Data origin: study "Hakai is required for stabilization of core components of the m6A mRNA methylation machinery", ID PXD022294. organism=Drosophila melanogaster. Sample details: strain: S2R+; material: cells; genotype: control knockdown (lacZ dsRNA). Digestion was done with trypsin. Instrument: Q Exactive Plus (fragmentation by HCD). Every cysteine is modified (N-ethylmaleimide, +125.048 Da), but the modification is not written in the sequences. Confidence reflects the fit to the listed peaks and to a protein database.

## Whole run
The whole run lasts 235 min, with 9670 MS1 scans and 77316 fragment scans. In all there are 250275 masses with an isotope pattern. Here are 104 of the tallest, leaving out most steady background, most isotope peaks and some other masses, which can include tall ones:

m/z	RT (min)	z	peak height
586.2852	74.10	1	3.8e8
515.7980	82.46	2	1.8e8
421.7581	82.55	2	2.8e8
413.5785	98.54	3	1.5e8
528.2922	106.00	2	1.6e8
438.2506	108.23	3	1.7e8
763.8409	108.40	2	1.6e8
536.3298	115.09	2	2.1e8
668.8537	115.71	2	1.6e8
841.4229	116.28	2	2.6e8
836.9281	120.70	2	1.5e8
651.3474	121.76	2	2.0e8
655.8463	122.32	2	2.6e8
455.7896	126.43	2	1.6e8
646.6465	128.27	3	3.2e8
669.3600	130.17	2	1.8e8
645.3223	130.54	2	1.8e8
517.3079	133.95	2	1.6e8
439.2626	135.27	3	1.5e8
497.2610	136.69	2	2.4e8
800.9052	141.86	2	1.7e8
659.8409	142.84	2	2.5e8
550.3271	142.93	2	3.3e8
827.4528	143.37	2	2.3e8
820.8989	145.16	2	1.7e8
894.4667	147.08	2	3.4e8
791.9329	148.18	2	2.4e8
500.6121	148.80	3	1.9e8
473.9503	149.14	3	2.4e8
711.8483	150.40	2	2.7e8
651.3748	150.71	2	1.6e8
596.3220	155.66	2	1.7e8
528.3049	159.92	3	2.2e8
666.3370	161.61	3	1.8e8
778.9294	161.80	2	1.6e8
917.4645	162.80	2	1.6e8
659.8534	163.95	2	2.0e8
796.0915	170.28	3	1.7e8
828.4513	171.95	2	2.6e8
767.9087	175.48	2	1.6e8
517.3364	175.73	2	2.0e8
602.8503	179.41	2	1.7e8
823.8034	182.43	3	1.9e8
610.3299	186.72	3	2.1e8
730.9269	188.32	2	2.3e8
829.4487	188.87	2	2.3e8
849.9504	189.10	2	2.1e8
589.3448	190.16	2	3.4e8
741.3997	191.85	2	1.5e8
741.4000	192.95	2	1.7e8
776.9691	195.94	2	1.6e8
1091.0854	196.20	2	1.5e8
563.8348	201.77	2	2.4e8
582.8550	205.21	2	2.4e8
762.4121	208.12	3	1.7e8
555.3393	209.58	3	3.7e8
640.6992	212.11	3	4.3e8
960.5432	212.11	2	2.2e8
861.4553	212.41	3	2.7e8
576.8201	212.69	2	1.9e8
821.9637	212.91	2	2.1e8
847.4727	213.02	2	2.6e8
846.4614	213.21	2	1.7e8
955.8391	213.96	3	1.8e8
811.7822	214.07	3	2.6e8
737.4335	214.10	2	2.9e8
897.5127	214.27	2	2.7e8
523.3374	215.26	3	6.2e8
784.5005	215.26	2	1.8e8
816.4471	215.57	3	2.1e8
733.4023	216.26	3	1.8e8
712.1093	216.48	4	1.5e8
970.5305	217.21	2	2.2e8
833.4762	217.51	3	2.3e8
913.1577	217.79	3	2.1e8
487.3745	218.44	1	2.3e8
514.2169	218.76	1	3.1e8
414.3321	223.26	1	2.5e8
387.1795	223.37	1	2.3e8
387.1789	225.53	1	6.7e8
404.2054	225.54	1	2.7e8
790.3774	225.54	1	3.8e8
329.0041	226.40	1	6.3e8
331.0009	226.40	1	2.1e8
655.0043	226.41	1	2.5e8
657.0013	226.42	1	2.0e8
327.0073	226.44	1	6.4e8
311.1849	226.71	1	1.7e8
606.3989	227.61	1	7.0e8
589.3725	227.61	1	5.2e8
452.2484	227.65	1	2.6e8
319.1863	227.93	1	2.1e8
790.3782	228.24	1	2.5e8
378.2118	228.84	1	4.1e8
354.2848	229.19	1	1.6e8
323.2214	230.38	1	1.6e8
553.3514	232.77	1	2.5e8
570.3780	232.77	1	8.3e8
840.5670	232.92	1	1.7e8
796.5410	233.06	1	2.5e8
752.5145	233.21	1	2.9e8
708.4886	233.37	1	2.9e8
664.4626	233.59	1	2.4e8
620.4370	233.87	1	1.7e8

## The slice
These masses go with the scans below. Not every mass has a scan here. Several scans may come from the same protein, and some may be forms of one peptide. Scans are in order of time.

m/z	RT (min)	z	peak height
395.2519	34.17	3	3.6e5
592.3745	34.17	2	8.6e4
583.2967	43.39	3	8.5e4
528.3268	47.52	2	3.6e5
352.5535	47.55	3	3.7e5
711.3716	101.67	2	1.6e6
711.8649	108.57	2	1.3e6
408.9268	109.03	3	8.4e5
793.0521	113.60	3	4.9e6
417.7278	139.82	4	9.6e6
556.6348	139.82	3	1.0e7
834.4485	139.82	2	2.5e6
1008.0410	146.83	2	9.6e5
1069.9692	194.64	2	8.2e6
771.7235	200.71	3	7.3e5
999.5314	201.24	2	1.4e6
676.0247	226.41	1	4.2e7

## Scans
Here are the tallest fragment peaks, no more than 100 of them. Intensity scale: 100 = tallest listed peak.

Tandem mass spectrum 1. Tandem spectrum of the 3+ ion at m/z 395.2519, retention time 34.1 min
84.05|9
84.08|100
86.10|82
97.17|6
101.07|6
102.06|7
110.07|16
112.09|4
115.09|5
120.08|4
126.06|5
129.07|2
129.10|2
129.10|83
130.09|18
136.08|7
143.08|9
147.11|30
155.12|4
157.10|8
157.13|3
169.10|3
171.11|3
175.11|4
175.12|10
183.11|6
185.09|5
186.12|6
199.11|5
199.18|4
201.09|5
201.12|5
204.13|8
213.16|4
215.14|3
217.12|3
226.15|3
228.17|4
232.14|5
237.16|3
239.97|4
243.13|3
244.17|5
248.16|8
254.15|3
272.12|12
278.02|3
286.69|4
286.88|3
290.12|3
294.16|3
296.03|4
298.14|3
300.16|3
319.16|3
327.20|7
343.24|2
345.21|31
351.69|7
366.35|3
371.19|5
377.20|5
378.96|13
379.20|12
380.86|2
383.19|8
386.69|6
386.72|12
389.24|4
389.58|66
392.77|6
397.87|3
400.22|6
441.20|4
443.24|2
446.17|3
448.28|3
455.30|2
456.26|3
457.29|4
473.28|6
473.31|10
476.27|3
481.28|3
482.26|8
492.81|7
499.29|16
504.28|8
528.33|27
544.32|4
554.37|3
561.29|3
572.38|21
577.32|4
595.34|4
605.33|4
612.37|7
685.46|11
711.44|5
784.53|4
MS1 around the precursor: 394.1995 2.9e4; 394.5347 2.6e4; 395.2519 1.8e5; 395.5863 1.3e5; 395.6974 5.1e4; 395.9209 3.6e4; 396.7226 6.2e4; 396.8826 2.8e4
First choice: KAAEVLVKPTK (99%)
Protein: LD18032p (CG17465, Q9VIK7)
Peak labels:
ion	m/z
Imm-K-NH3	84.08
y1-H2O	129.10
Imm-L/I	86.10
precursor-NH3^3	389.58
y3	345.21
y1	147.11
y10^2	528.33
y5	572.38
y1-NH3	130.09
b5	499.29
internal AAE	272.12
y6	685.46
y4	473.31
Imm-E-H2O	84.05
internal AA	143.08
b5-NH3	482.26
b4-NH3	383.19
y2	248.16
y3-H2O	327.20
b6	612.37
Imm-E	102.06
y9^2	492.81
b4	400.22
y7^2	392.77
b2-NH3	183.11
internal AAEV	371.19
internal AA-CO	115.09
internal AE	201.09
internal PT	199.11
b7	711.44
y5^2	286.69
internal VK	228.17
y7	784.53
y8^2	457.29
b6-NH3	595.34
internal VL	213.16
internal PT-CO	171.11
internal AEV	300.16
b3-NH3	254.15
b5-H2O	481.28
y8-H2O^2	448.28
y5-H2O	554.37
y4^2	237.16
internal KP	226.15
y6^2	343.24
y4-H2O	455.30

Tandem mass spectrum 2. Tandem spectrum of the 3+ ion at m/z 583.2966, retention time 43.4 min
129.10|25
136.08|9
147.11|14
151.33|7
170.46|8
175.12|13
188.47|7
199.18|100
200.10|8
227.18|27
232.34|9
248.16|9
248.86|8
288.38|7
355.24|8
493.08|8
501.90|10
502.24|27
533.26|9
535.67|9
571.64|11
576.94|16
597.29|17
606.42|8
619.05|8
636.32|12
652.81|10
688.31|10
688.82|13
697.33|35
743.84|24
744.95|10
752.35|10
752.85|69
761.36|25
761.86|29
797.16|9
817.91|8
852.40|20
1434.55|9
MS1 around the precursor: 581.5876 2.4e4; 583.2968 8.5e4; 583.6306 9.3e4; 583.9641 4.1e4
First choice: LIQAEQNVTDHNHTK (99%)
Protein: LD18032p (CG17465, Q9VIK7)
Peak labels:
ion	m/z
a2	199.18
y13-NH3^2	752.85
y12^2	697.33
y13^2 M+1	761.86
b2	227.18
y1-H2O	129.10
y13^2	761.36
y7	852.40
y10^2	597.29
y1	147.11
y5	636.32
y13-H2O^2	752.35
y11-H2O^2	652.81
y9^2	533.26
y2	248.16
y14^2	817.91
b3	355.24
internal QA	200.10

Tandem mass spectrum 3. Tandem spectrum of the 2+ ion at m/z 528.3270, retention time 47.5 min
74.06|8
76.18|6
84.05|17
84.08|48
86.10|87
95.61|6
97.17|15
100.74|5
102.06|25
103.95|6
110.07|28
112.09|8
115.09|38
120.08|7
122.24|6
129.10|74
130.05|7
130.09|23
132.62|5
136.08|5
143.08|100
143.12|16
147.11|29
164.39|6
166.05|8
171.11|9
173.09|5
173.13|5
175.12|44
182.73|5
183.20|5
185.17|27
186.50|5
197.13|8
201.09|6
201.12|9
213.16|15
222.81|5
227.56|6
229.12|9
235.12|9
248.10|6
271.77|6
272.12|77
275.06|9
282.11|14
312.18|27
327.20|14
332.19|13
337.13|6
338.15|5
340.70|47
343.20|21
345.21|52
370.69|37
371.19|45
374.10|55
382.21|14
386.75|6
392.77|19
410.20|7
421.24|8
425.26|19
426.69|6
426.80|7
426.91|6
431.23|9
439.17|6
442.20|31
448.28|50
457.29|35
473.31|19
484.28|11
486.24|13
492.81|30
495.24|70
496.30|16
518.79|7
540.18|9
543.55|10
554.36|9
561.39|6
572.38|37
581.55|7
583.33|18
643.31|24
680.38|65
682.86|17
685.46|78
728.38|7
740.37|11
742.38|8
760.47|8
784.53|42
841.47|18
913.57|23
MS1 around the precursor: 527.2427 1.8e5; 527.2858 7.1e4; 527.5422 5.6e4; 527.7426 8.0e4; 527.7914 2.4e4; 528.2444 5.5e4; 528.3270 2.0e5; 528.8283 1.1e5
Against scan 1, the neutral mass is about 128.09 Da lighter. Shared peaks include that scan's y3, y4, y5, y6, y7, y7^2, y8^2 and y9^2. Moved by the same mass: scan 1's b4 to 272.12 (b3 here), b5 to 371.19 (b4 here), b6 to 484.28 (b5 here).
First choice: AAEVLVKPTK (99%)
Protein: LD18032p (CG17465, Q9VIK7)
Peak labels:
ion	m/z
b2	143.08
Imm-L/I	86.10
y6	685.46
b3	272.12
y1-H2O	129.10
y3	345.21
y8-H2O^2	448.28
Imm-K-NH3	84.08
b4	371.19
y7	784.53
a2	115.09
y5	572.38
y8^2	457.29
y9^2	492.81
y1	147.11
internal VL-CO	185.17
Imm-E	102.06
y1-NH3	130.09
y8	913.57
a4	343.20
y4	473.31
y7^2	392.77
Imm-E-H2O	84.05
internal VL	213.16
y3-H2O	327.20
b5	484.28
internal EV	229.12
y5-H2O	554.36
internal EV-CO	201.12
Imm-T	74.06
internal AE	201.09
internal AE-CO	173.09

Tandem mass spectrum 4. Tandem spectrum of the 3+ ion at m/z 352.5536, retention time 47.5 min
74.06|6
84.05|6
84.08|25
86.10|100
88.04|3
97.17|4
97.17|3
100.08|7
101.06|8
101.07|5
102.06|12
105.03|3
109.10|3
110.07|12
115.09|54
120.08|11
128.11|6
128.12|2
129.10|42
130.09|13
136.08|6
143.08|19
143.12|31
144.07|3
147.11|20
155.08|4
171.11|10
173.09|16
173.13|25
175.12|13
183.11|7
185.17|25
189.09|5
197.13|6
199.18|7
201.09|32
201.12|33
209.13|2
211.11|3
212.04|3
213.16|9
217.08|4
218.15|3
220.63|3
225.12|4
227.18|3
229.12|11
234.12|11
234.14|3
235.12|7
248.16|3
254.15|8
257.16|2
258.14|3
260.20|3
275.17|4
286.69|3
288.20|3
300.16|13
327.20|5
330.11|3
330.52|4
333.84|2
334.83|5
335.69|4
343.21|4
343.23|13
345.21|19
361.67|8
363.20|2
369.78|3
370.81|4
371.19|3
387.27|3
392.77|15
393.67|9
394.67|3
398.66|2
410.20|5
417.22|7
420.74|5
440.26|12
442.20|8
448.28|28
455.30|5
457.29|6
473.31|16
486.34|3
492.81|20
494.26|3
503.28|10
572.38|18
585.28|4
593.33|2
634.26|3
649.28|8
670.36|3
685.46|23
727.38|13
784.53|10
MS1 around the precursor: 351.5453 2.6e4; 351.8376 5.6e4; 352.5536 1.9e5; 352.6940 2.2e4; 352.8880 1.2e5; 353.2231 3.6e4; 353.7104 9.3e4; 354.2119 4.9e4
The same neutral mass as scan 3, in a different charge state and at about the same time. Shared peaks include scan 3's y3, y4, y5, y6, y7, y7^2, y8^2 and y9^2.
First choice: AAEVLVKPTK (99%)
Protein: LD18032p (CG17465, Q9VIK7)
Peak labels:
ion	m/z
Imm-L/I	86.10
a2	115.09
y1-H2O	129.10
y8-H2O^2	448.28
Imm-K-NH3	84.08
y6	685.46
y9^2	492.81
y1	147.11
y3	345.21
b2	143.08
y5	572.38
y4	473.31
y7^2	392.77
y6^2	343.23
y1-NH3	130.09
internal AEV	300.16
Imm-E	102.06
y7	784.53
y1^2	74.06
y8^2	457.29
Imm-E-H2O	84.05
y4-H2O	455.30
y3-H2O	327.20
y2	248.16
b4	371.19
y5^2	286.69

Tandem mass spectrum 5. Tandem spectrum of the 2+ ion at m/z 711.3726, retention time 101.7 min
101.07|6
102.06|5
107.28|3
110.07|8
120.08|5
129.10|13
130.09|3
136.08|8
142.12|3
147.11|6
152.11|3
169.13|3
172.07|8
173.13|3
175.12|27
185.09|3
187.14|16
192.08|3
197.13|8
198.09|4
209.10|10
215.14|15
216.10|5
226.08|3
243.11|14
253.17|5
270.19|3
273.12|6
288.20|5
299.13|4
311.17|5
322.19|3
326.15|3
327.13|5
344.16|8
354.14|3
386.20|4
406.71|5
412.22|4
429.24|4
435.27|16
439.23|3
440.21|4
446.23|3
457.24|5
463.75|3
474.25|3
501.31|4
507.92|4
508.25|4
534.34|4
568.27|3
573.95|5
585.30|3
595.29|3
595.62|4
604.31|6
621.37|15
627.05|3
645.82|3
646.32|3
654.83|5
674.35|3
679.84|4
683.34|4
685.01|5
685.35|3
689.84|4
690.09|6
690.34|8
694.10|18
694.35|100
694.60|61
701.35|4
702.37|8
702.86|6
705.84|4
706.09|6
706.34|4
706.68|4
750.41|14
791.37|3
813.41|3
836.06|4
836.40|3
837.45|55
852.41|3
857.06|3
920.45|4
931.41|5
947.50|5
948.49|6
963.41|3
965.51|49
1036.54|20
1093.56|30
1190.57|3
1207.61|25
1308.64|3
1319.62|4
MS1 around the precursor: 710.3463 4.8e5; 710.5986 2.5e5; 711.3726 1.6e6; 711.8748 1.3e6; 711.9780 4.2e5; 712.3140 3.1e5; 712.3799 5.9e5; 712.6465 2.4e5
First choice: LTNGAQSESVFIR (99%)
Protein: LD18032p (CG17465, Q9VIK7)
Peak labels:
ion	m/z
y7	837.45
y8	965.51
y10	1093.56
y1	175.12
y11	1207.61
y9	1036.54
y3	435.27
a2	187.14
y5	621.37
b2	215.14
y6	750.41
internal NGA	243.11
b2-H2O	197.13
internal TNGA	344.16
internal NG	172.07
precursor-H2O^2	702.37
internal TNG	273.12
y8-NH3	948.49
y11^2	604.31
Imm-Q	101.07
precursor-NH3^2	702.86
y8-H2O	947.50
y2	288.20
Imm-F	120.08
y12^2	654.83
b5	457.24
internal TN	216.10
b3-H2O	311.17
Imm-E	102.06
b4	386.20
y4	534.34
a5	429.24
internal TN-H2O	198.09
b5-NH3	440.21
b5-H2O	439.23
y12-NH3^2	646.32
y11-NH3	1190.57
y8-H2O^2	474.25
b6-NH3	568.27
y12-H2O^2	645.82
b6	585.30
y12	1308.64
y2-H2O	270.19

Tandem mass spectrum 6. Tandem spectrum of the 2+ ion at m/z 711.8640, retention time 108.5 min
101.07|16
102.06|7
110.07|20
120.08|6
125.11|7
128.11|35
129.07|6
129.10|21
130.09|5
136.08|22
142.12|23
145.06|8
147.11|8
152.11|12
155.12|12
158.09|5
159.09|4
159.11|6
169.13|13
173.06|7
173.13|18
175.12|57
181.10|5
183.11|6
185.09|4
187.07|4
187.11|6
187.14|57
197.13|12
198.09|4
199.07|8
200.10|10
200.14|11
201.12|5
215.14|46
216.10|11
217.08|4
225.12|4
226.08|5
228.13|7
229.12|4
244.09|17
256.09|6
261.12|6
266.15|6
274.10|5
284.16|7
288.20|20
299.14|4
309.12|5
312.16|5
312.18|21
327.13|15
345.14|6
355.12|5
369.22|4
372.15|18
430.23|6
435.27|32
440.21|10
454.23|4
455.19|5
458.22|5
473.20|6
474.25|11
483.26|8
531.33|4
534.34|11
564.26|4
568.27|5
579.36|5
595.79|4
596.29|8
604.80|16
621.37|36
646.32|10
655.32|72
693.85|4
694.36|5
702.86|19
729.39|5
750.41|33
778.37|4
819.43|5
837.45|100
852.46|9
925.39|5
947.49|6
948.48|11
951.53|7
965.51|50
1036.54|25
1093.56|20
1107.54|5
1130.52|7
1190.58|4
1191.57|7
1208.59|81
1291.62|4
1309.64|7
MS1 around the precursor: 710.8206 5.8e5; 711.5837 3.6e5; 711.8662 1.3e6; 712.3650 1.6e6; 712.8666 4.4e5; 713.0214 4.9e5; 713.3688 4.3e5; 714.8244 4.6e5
Against scan 5, the neutral mass is about 0.98 Da heavier. Recurring here: scan 5's y3, y4, y5, y6, y7, y8, y9 and y10. Moved by the same mass, divided by the ion's charge: scan 5's b5 to 458.22, y11 to 1208.59, y11^2 to 604.80, y12 to 1309.64, y12^2 to 655.32.
First choice: LTN(deam)GAQSESVFIR (99%)
Protein: LD18032p (CG17465, Q9VIK7)
Peak labels:
ion	m/z
y7	837.45
y11	1208.59
y12^2	655.32
y1	175.12
a2	187.14
y8	965.51
b2	215.14
y5	621.37
y6	750.41
y3	435.27
y9	1036.54
y2	288.20
y10	1093.56
precursor-H2O^2	702.86
internal N(deam)GAQ	372.15
internal N(deam)GA	244.09
y11^2	604.80
Imm-Q	101.07
internal QSE-H2O	327.13
b2-H2O	197.13
y8-H2O^2	474.25
y4	534.34
y8-NH3	948.48
internal QS	216.10
y12-H2O^2	646.32
b5-H2O	440.21
internal AQ	200.10
y8^2	483.26
internal N(deam)G-CO	145.06
internal TN(deam)-H2O	199.07
internal N(deam)G	173.06
y11-NH3	1191.57
y12	1309.64
Imm-E	102.06
internal GA	129.07
internal QSE	345.14
a5	430.23
internal SV	187.11
Imm-F	120.08
internal SV-CO	159.11
y8-H2O	947.49
internal TN(deam)G-H2O	256.09
b3-H2O	312.16
b5	458.22
y7-H2O	819.43
b6-H2O	568.27
y1-NH3	158.09
internal TN(deam)G	274.10
y11-H2O	1190.58
internal TN(deam)	217.08
y11-H2O^2	595.79
y12-H2O	1291.62
internal QS-H2O	198.09

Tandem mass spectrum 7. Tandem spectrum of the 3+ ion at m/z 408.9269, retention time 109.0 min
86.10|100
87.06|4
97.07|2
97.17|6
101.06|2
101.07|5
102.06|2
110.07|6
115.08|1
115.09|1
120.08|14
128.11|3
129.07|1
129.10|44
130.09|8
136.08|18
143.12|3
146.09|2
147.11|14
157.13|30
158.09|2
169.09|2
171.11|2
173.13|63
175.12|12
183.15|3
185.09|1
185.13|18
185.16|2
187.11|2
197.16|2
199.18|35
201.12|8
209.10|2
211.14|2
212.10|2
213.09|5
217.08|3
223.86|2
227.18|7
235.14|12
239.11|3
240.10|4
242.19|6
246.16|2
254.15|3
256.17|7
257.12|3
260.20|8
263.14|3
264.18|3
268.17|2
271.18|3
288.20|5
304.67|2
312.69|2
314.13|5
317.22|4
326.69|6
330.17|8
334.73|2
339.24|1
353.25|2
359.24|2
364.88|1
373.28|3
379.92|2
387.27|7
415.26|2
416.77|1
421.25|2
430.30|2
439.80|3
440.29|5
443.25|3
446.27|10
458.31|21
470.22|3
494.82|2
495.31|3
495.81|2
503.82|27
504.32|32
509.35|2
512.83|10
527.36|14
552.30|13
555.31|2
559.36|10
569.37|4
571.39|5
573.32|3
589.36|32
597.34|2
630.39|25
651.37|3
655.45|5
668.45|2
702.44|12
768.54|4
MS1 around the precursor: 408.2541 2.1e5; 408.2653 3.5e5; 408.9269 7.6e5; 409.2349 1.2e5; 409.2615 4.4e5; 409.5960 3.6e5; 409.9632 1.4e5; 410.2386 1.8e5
First choice: SLQQLKPLGLK (99%)
Protein: LD18032p (CG17465, Q9VIK7)
Peak labels:
ion	m/z
Imm-L/I	86.10
a2	173.13
y1-H2O	129.10
y9-NH3^2	504.32
y1	147.11
y5	527.36
b8-NH3^2	446.27
y9^2	512.83
b2	201.12
y2	260.20
y1-NH3	130.09
y2-H2O	242.19
y8-NH3^2	440.29
Imm-Q	101.07
y6	655.45
y3	317.22
y10^2	569.37
y7	768.54
y5^2	264.18
internal PLG	268.17
y10^3	379.92
y4	430.30
internal LKP	339.24

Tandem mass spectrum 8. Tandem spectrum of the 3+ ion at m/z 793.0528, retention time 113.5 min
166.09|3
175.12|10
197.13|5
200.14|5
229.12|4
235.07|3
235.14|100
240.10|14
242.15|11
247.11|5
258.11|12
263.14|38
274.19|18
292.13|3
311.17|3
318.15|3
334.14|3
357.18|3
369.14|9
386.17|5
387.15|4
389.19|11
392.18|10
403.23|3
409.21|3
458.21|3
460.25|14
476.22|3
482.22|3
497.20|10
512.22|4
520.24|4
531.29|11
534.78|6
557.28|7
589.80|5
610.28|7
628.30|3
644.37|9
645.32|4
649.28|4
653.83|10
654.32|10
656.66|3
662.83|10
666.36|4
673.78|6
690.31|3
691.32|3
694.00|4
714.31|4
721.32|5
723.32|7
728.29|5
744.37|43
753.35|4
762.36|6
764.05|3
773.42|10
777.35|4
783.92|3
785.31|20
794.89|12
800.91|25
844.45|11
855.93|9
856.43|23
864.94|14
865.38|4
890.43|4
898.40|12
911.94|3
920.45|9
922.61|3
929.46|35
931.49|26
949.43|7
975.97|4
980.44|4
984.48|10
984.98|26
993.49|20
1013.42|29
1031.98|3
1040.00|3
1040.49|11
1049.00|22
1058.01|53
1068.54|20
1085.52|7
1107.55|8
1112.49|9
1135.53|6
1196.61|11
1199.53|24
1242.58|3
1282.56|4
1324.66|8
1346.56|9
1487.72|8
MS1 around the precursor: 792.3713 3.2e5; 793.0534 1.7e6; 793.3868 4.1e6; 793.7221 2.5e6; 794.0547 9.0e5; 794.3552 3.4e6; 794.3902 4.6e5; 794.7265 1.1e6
First choice: YVEQEQLYQQHSAELAGEVR (99%)
Protein: LD18032p (CG17465, Q9VIK7)
Peak labels:
ion	m/z
a2	235.14
y18^2	1058.01
y13^2	744.37
b2	263.14
y16^2	929.46
y17-NH3^2	984.98
y9	931.49
y14^2	800.91
y15-NH3^2	856.43
y18-H2O^2	1049.00
y10	1068.54
y17^2	993.49
y2	274.19
y4	460.25
internal EQ-H2O	240.10
y15^2	864.94
internal EQ	258.11
y5	531.29
y11	1196.61
internal QL	242.15
y8	844.45
y12-NH3^2	654.32
y1	175.12
b3	392.18
y12-H2O^2	653.83
y7	773.42
y12^2	662.83
y17-H2O^2	984.48
y16-H2O^2	920.45
internal EQE-H2O	369.14
y15-H2O^2	855.93
y6	644.37
y19^2	1107.55
y12	1324.66
y13	1487.72
y10^2	534.78
y11-H2O^2	589.80
internal QEQ	386.17
b5	649.28
internal EQE	387.15
b6	777.35
b7	890.43
b4	520.24
internal VE	229.12
y3	403.23
internal VEQ	357.18
internal YQ	292.13

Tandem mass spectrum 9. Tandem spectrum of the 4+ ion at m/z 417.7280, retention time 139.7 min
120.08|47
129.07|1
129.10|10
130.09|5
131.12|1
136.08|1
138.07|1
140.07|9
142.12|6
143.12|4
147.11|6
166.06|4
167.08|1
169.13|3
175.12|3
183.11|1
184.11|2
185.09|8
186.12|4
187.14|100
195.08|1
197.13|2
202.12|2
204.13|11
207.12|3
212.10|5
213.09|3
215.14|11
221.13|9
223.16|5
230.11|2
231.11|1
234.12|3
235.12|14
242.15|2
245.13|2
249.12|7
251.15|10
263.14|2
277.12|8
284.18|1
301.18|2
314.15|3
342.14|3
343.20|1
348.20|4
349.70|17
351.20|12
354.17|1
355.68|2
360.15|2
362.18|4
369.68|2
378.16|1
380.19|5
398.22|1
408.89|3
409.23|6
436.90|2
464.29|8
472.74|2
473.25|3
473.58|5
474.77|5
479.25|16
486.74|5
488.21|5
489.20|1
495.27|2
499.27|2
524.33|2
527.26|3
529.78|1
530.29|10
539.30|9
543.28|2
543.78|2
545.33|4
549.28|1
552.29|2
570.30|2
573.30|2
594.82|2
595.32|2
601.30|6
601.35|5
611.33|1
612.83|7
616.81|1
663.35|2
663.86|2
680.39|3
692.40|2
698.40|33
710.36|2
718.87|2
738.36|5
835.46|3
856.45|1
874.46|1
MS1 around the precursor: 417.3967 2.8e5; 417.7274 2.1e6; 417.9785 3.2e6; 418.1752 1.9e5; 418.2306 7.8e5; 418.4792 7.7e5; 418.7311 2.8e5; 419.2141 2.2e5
First choice: TIQTFELHPHLFGK (99%)
Protein: LD18032p (CG17465, Q9VIK7)
Peak labels:
ion	m/z
a2	187.14
Imm-F	120.08
y6	698.40
y6^2	349.70
internal HP	235.12
y3	351.20
y2	204.13
b2	215.14
y1-H2O	129.10
y9-H2O^2	530.29
internal LH	251.15
internal TF-CO	221.13
y9^2	539.30
y4	464.29
internal FE	277.12
y10^2	612.83
internal TF	249.12
y1	147.11
y5	601.35
y1-NH3	130.09
internal QT-H2O	212.10
y8^2	474.77
internal ELH	380.19
internal LH-CO	223.16
y2-H2O	186.12
internal LHP	348.20
internal ELH-H2O	362.18
y7	835.46
y10^3	408.89
internal FELH	527.26
internal HP-CO	207.12
y12-NH3^2	718.87
internal QT	230.11
y11^2 M+1	663.86
b2-H2O	197.13
internal PHLF	495.27
b5-H2O	573.30
internal PHLFG	552.29
y5^2	301.18
internal IQ	242.15
internal QT-CO	202.12
y11^2	663.35
internal TFE-H2O	360.15
internal TFE	378.16
b3	343.20
internal HLF	398.22
internal TF-H2O	231.11

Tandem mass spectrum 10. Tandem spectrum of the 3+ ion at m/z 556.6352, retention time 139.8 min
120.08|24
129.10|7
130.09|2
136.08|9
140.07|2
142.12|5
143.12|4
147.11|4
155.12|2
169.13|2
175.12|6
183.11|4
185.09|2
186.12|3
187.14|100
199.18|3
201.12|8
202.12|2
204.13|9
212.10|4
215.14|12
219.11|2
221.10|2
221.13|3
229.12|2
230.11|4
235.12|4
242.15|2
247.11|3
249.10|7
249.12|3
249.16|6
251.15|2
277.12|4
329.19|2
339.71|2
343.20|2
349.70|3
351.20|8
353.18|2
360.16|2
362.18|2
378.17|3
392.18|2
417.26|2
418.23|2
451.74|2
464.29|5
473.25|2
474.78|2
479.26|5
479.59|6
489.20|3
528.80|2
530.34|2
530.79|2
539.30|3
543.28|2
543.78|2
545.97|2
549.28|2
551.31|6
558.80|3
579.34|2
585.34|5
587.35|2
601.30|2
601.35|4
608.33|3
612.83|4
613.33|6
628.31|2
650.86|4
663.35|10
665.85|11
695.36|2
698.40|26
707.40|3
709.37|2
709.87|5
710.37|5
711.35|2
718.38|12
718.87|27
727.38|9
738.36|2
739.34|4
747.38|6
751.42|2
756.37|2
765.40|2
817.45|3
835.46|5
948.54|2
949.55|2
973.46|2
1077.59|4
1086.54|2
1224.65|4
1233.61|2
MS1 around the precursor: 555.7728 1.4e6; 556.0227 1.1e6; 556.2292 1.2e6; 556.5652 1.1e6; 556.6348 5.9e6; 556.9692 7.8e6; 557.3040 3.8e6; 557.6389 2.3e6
Same neutral mass as scan 9, in a different charge state and at about the same time. The peaks in common include that scan's y5, y6, y6^2, y7, y8^2, y9^2, y10^2 and y11^2.
First choice: TIQTFELHPHLFGK (99%)
Protein: LD18032p (CG17465, Q9VIK7)
Peak labels:
ion	m/z
a2	187.14
y12-NH3^2	718.87
y6	698.40
Imm-F	120.08
b2	215.14
y12-H2O^2	718.38
y11^2	663.35
y2	204.13
y12^2	727.38
y3	351.20
y1-H2O	129.10
y10^2 M+1	613.33
y4	464.29
y7	835.46
internal HP	235.12
internal FE	277.12
y1	147.11
y5	601.35
y10^2	612.83
internal QT-H2O	212.10
internal QT	230.11
y10	1224.65
y9	1077.59
internal TF-CO	221.13
internal TF	249.12
y9^2	539.30
y6^2	349.70
internal TFE	378.17
y2-H2O	186.12
y8 M+1	949.55
internal LH	251.15
y8	948.54
y8^2	474.78
y7^2	418.23
internal QT-CO	202.12
y1-NH3	130.09
internal TFE-H2O	360.16
internal IQ	242.15
b3	343.20

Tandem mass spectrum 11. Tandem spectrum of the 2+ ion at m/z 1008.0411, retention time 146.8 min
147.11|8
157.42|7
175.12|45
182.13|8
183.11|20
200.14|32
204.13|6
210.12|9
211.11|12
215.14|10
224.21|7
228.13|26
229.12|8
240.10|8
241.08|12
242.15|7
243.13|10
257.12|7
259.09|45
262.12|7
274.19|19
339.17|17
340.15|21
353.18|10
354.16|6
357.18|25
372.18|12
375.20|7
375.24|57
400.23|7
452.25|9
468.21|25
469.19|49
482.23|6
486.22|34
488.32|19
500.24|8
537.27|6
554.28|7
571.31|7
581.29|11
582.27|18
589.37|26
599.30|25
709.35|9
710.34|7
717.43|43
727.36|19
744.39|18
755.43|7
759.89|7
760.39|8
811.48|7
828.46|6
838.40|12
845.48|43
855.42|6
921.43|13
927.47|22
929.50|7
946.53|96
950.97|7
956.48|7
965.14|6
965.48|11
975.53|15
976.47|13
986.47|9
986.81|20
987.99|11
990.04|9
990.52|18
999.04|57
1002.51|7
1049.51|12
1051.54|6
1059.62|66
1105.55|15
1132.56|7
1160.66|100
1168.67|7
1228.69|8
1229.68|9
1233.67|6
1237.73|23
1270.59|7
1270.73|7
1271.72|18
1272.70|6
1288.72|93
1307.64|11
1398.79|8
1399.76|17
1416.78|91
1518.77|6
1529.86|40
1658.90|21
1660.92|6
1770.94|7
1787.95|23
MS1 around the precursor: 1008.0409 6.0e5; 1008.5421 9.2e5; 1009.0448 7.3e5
First choice: QVEELQQTLTQQTLTVR (99%)
Protein: LD18032p (CG17465, Q9VIK7)
Peak labels:
ion	m/z
y10	1160.66
y8	946.53
y11	1288.72
y12	1416.78
y9	1059.62
y3	375.24
precursor-H2O^2	999.04
b4-NH3	469.19
y1	175.12
internal EE	259.09
y6	717.43
y7	845.48
y13	1529.86
b4	486.22
a2	200.14
y5	589.37
b2	228.13
b5	599.30
b4-H2O	468.21
b3	357.18
y15	1787.95
y14	1658.90
b3-NH3	340.15
b6	727.36
y4	488.32
y2	274.19
b5-NH3	582.27
y12-NH3	1399.76
b3-H2O	339.17
internal EEL	372.18
b7-NH3	838.40
b2-NH3	211.11
internal EE-H2O	241.08
b5-H2O	581.29
internal TL	215.14
internal EL	243.13
b6-H2O	709.35
b2-H2O	210.12
internal VE	229.12
internal EELQ	500.24
internal LQ	242.15
b6-NH3	710.34
a5	571.31
b8	956.48
y8-NH3	929.50
internal QQ	257.12
internal EEL-H2O	354.16
b9-H2O	1051.54
b7	855.42
y7-NH3	828.46

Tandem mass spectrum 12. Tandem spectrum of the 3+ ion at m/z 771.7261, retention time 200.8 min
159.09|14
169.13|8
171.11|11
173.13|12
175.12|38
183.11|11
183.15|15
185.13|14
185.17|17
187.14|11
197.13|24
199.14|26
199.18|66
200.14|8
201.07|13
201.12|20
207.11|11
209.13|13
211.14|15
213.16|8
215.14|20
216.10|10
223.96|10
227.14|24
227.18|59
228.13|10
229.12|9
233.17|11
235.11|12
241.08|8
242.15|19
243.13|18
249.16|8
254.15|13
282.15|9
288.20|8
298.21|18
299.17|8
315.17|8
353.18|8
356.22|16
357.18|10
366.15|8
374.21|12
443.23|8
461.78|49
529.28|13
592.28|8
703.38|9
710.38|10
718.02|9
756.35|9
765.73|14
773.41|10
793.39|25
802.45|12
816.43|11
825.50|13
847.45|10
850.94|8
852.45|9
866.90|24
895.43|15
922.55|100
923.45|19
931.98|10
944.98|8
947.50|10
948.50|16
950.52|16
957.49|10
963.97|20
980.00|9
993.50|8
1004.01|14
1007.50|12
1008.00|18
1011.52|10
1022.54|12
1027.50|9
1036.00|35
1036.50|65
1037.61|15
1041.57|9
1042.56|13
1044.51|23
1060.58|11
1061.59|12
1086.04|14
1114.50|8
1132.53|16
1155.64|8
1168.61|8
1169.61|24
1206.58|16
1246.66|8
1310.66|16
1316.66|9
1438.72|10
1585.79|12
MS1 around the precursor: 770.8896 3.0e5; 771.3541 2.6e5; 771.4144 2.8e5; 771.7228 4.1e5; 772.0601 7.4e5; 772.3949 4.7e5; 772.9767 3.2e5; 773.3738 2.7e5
First choice: AAVGSGGNIFQSASDAVM(ox)QMVKK as its M+1 isotope (40%); or AAVGSGGNIFQSASDAVMQM(ox)VKK as its M+1 isotope (25%)
These differ only in where the modification sits.
Protein: LD18032p (CG17465, Q9VIK7), if the peptide is right
Peak labels for the leading candidate:
ion	m/z
y20^2 M+1	1036.50
y20^2	1036.00
y14^2	793.39
y18^2	963.97
b3	242.15
y19^2 M+1	1008.00
y8	950.52
y11-NH3	1206.58
y12	1310.66
y20-CH4SO^2	1004.01
y19^2	1007.50
y14	1585.79
y18-CH4SO^2	931.98
y13	1438.72
y20-NH3^2	1027.50
b6	443.23
b4	299.17

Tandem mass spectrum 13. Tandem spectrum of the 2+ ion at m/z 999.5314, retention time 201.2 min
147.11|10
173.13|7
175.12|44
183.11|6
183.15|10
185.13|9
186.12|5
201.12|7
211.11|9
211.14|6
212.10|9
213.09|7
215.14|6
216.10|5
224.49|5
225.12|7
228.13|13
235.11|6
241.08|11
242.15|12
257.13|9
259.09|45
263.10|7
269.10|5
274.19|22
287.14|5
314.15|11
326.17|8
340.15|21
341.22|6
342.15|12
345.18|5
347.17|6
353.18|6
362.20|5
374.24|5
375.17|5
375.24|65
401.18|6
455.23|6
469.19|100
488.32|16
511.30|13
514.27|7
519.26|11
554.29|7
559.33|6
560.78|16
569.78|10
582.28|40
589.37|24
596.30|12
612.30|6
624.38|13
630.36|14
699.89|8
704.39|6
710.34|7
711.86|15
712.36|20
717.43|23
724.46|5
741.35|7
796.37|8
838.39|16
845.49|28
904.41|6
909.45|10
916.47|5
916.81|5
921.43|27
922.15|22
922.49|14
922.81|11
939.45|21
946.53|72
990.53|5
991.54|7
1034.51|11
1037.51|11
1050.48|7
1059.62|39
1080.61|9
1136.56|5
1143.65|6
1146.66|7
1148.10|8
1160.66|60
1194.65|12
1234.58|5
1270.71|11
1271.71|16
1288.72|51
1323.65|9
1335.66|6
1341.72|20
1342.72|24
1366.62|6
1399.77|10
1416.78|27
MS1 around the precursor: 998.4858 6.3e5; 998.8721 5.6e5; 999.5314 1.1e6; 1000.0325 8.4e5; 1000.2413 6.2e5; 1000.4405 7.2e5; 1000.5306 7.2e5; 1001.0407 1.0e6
Compared with scan 11, the neutral mass is about 17.02 Da lighter. Recurring here: scan 11's y5, y6, y7, y8, y9, y10, y11 and y12. Moved by the same mass: that scan's b2 to 211.11, b3 to 340.15, b4 to 469.19, b5 to 582.28, b6 to 710.34.
First choice: (pyro)-QVEELQQTLTQQTLTVR (99%)
Protein: LD18032p (CG17465, Q9VIK7)
Peak labels:
ion	m/z
b4	469.19
y8	946.53
y3	375.24
y10	1160.66
y11	1288.72
internal EE	259.09
y1	175.12
b5	582.28
y9	1059.62
y7	845.49
b8-H2O	921.43
y12	1416.78
y5	589.37
y6	717.43
y2	274.19
b3	340.15
b8	939.45
y4	488.32
y11-H2O M+1	1271.71
b7	838.39
internal LQ	242.15
internal EE-H2O	241.08
y11-H2O	1270.71
b9-H2O	1034.51
b2	211.11
internal QQ	257.13
y12-H2O^2	699.89
b6	710.34
internal TV-CO	173.13
internal TV	201.12
a2	183.11
internal TL	215.14
y10-NH3	1143.65
precursor-H2O^2	990.53

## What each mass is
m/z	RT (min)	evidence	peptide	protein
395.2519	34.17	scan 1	KAAEVLVKPTK	LD18032p (Q9VIK7)
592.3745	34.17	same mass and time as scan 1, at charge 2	KAAEVLVKPTK	LD18032p (Q9VIK7)
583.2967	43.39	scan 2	LIQAEQNVTDHNHTK	LD18032p (Q9VIK7)
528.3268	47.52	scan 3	AAEVLVKPTK	LD18032p (Q9VIK7)
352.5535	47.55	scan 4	AAEVLVKPTK	LD18032p (Q9VIK7)
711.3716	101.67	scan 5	LTNGAQSESVFIR	LD18032p (Q9VIK7)
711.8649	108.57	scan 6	LTN(deam)GAQSESVFIR	LD18032p (Q9VIK7)
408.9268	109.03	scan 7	SLQQLKPLGLK	LD18032p (Q9VIK7)
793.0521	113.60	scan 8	YVEQEQLYQQHSAELAGEVR	LD18032p (Q9VIK7)
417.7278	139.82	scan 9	TIQTFELHPHLFGK	LD18032p (Q9VIK7)
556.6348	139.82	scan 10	TIQTFELHPHLFGK	LD18032p (Q9VIK7)
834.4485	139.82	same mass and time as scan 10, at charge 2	TIQTFELHPHLFGK	LD18032p (Q9VIK7)
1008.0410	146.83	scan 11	QVEELQQTLTQQTLTVR	LD18032p (Q9VIK7)
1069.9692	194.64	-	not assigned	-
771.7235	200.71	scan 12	AAVGSGGNIFQSASDAVM(ox)QMVKK as its M+1 isotope (only a guess)	LD18032p (Q9VIK7), if the peptide is right
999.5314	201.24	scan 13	(pyro)-QVEELQQTLTQQTLTVR	LD18032p (Q9VIK7)
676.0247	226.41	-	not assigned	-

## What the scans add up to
- Scans 1, 2, 3, 4, 5, 6, 7, 8, 9, 10, 11 and 13: 8 peptides of LD18032p (CG17465, Q9VIK7). These scans cover residues 492-505, 583-593, 694-708, 909-921, 950-966, 975-994 and 1178-1188 of its 1417 residues. Scan 12 may belong here too.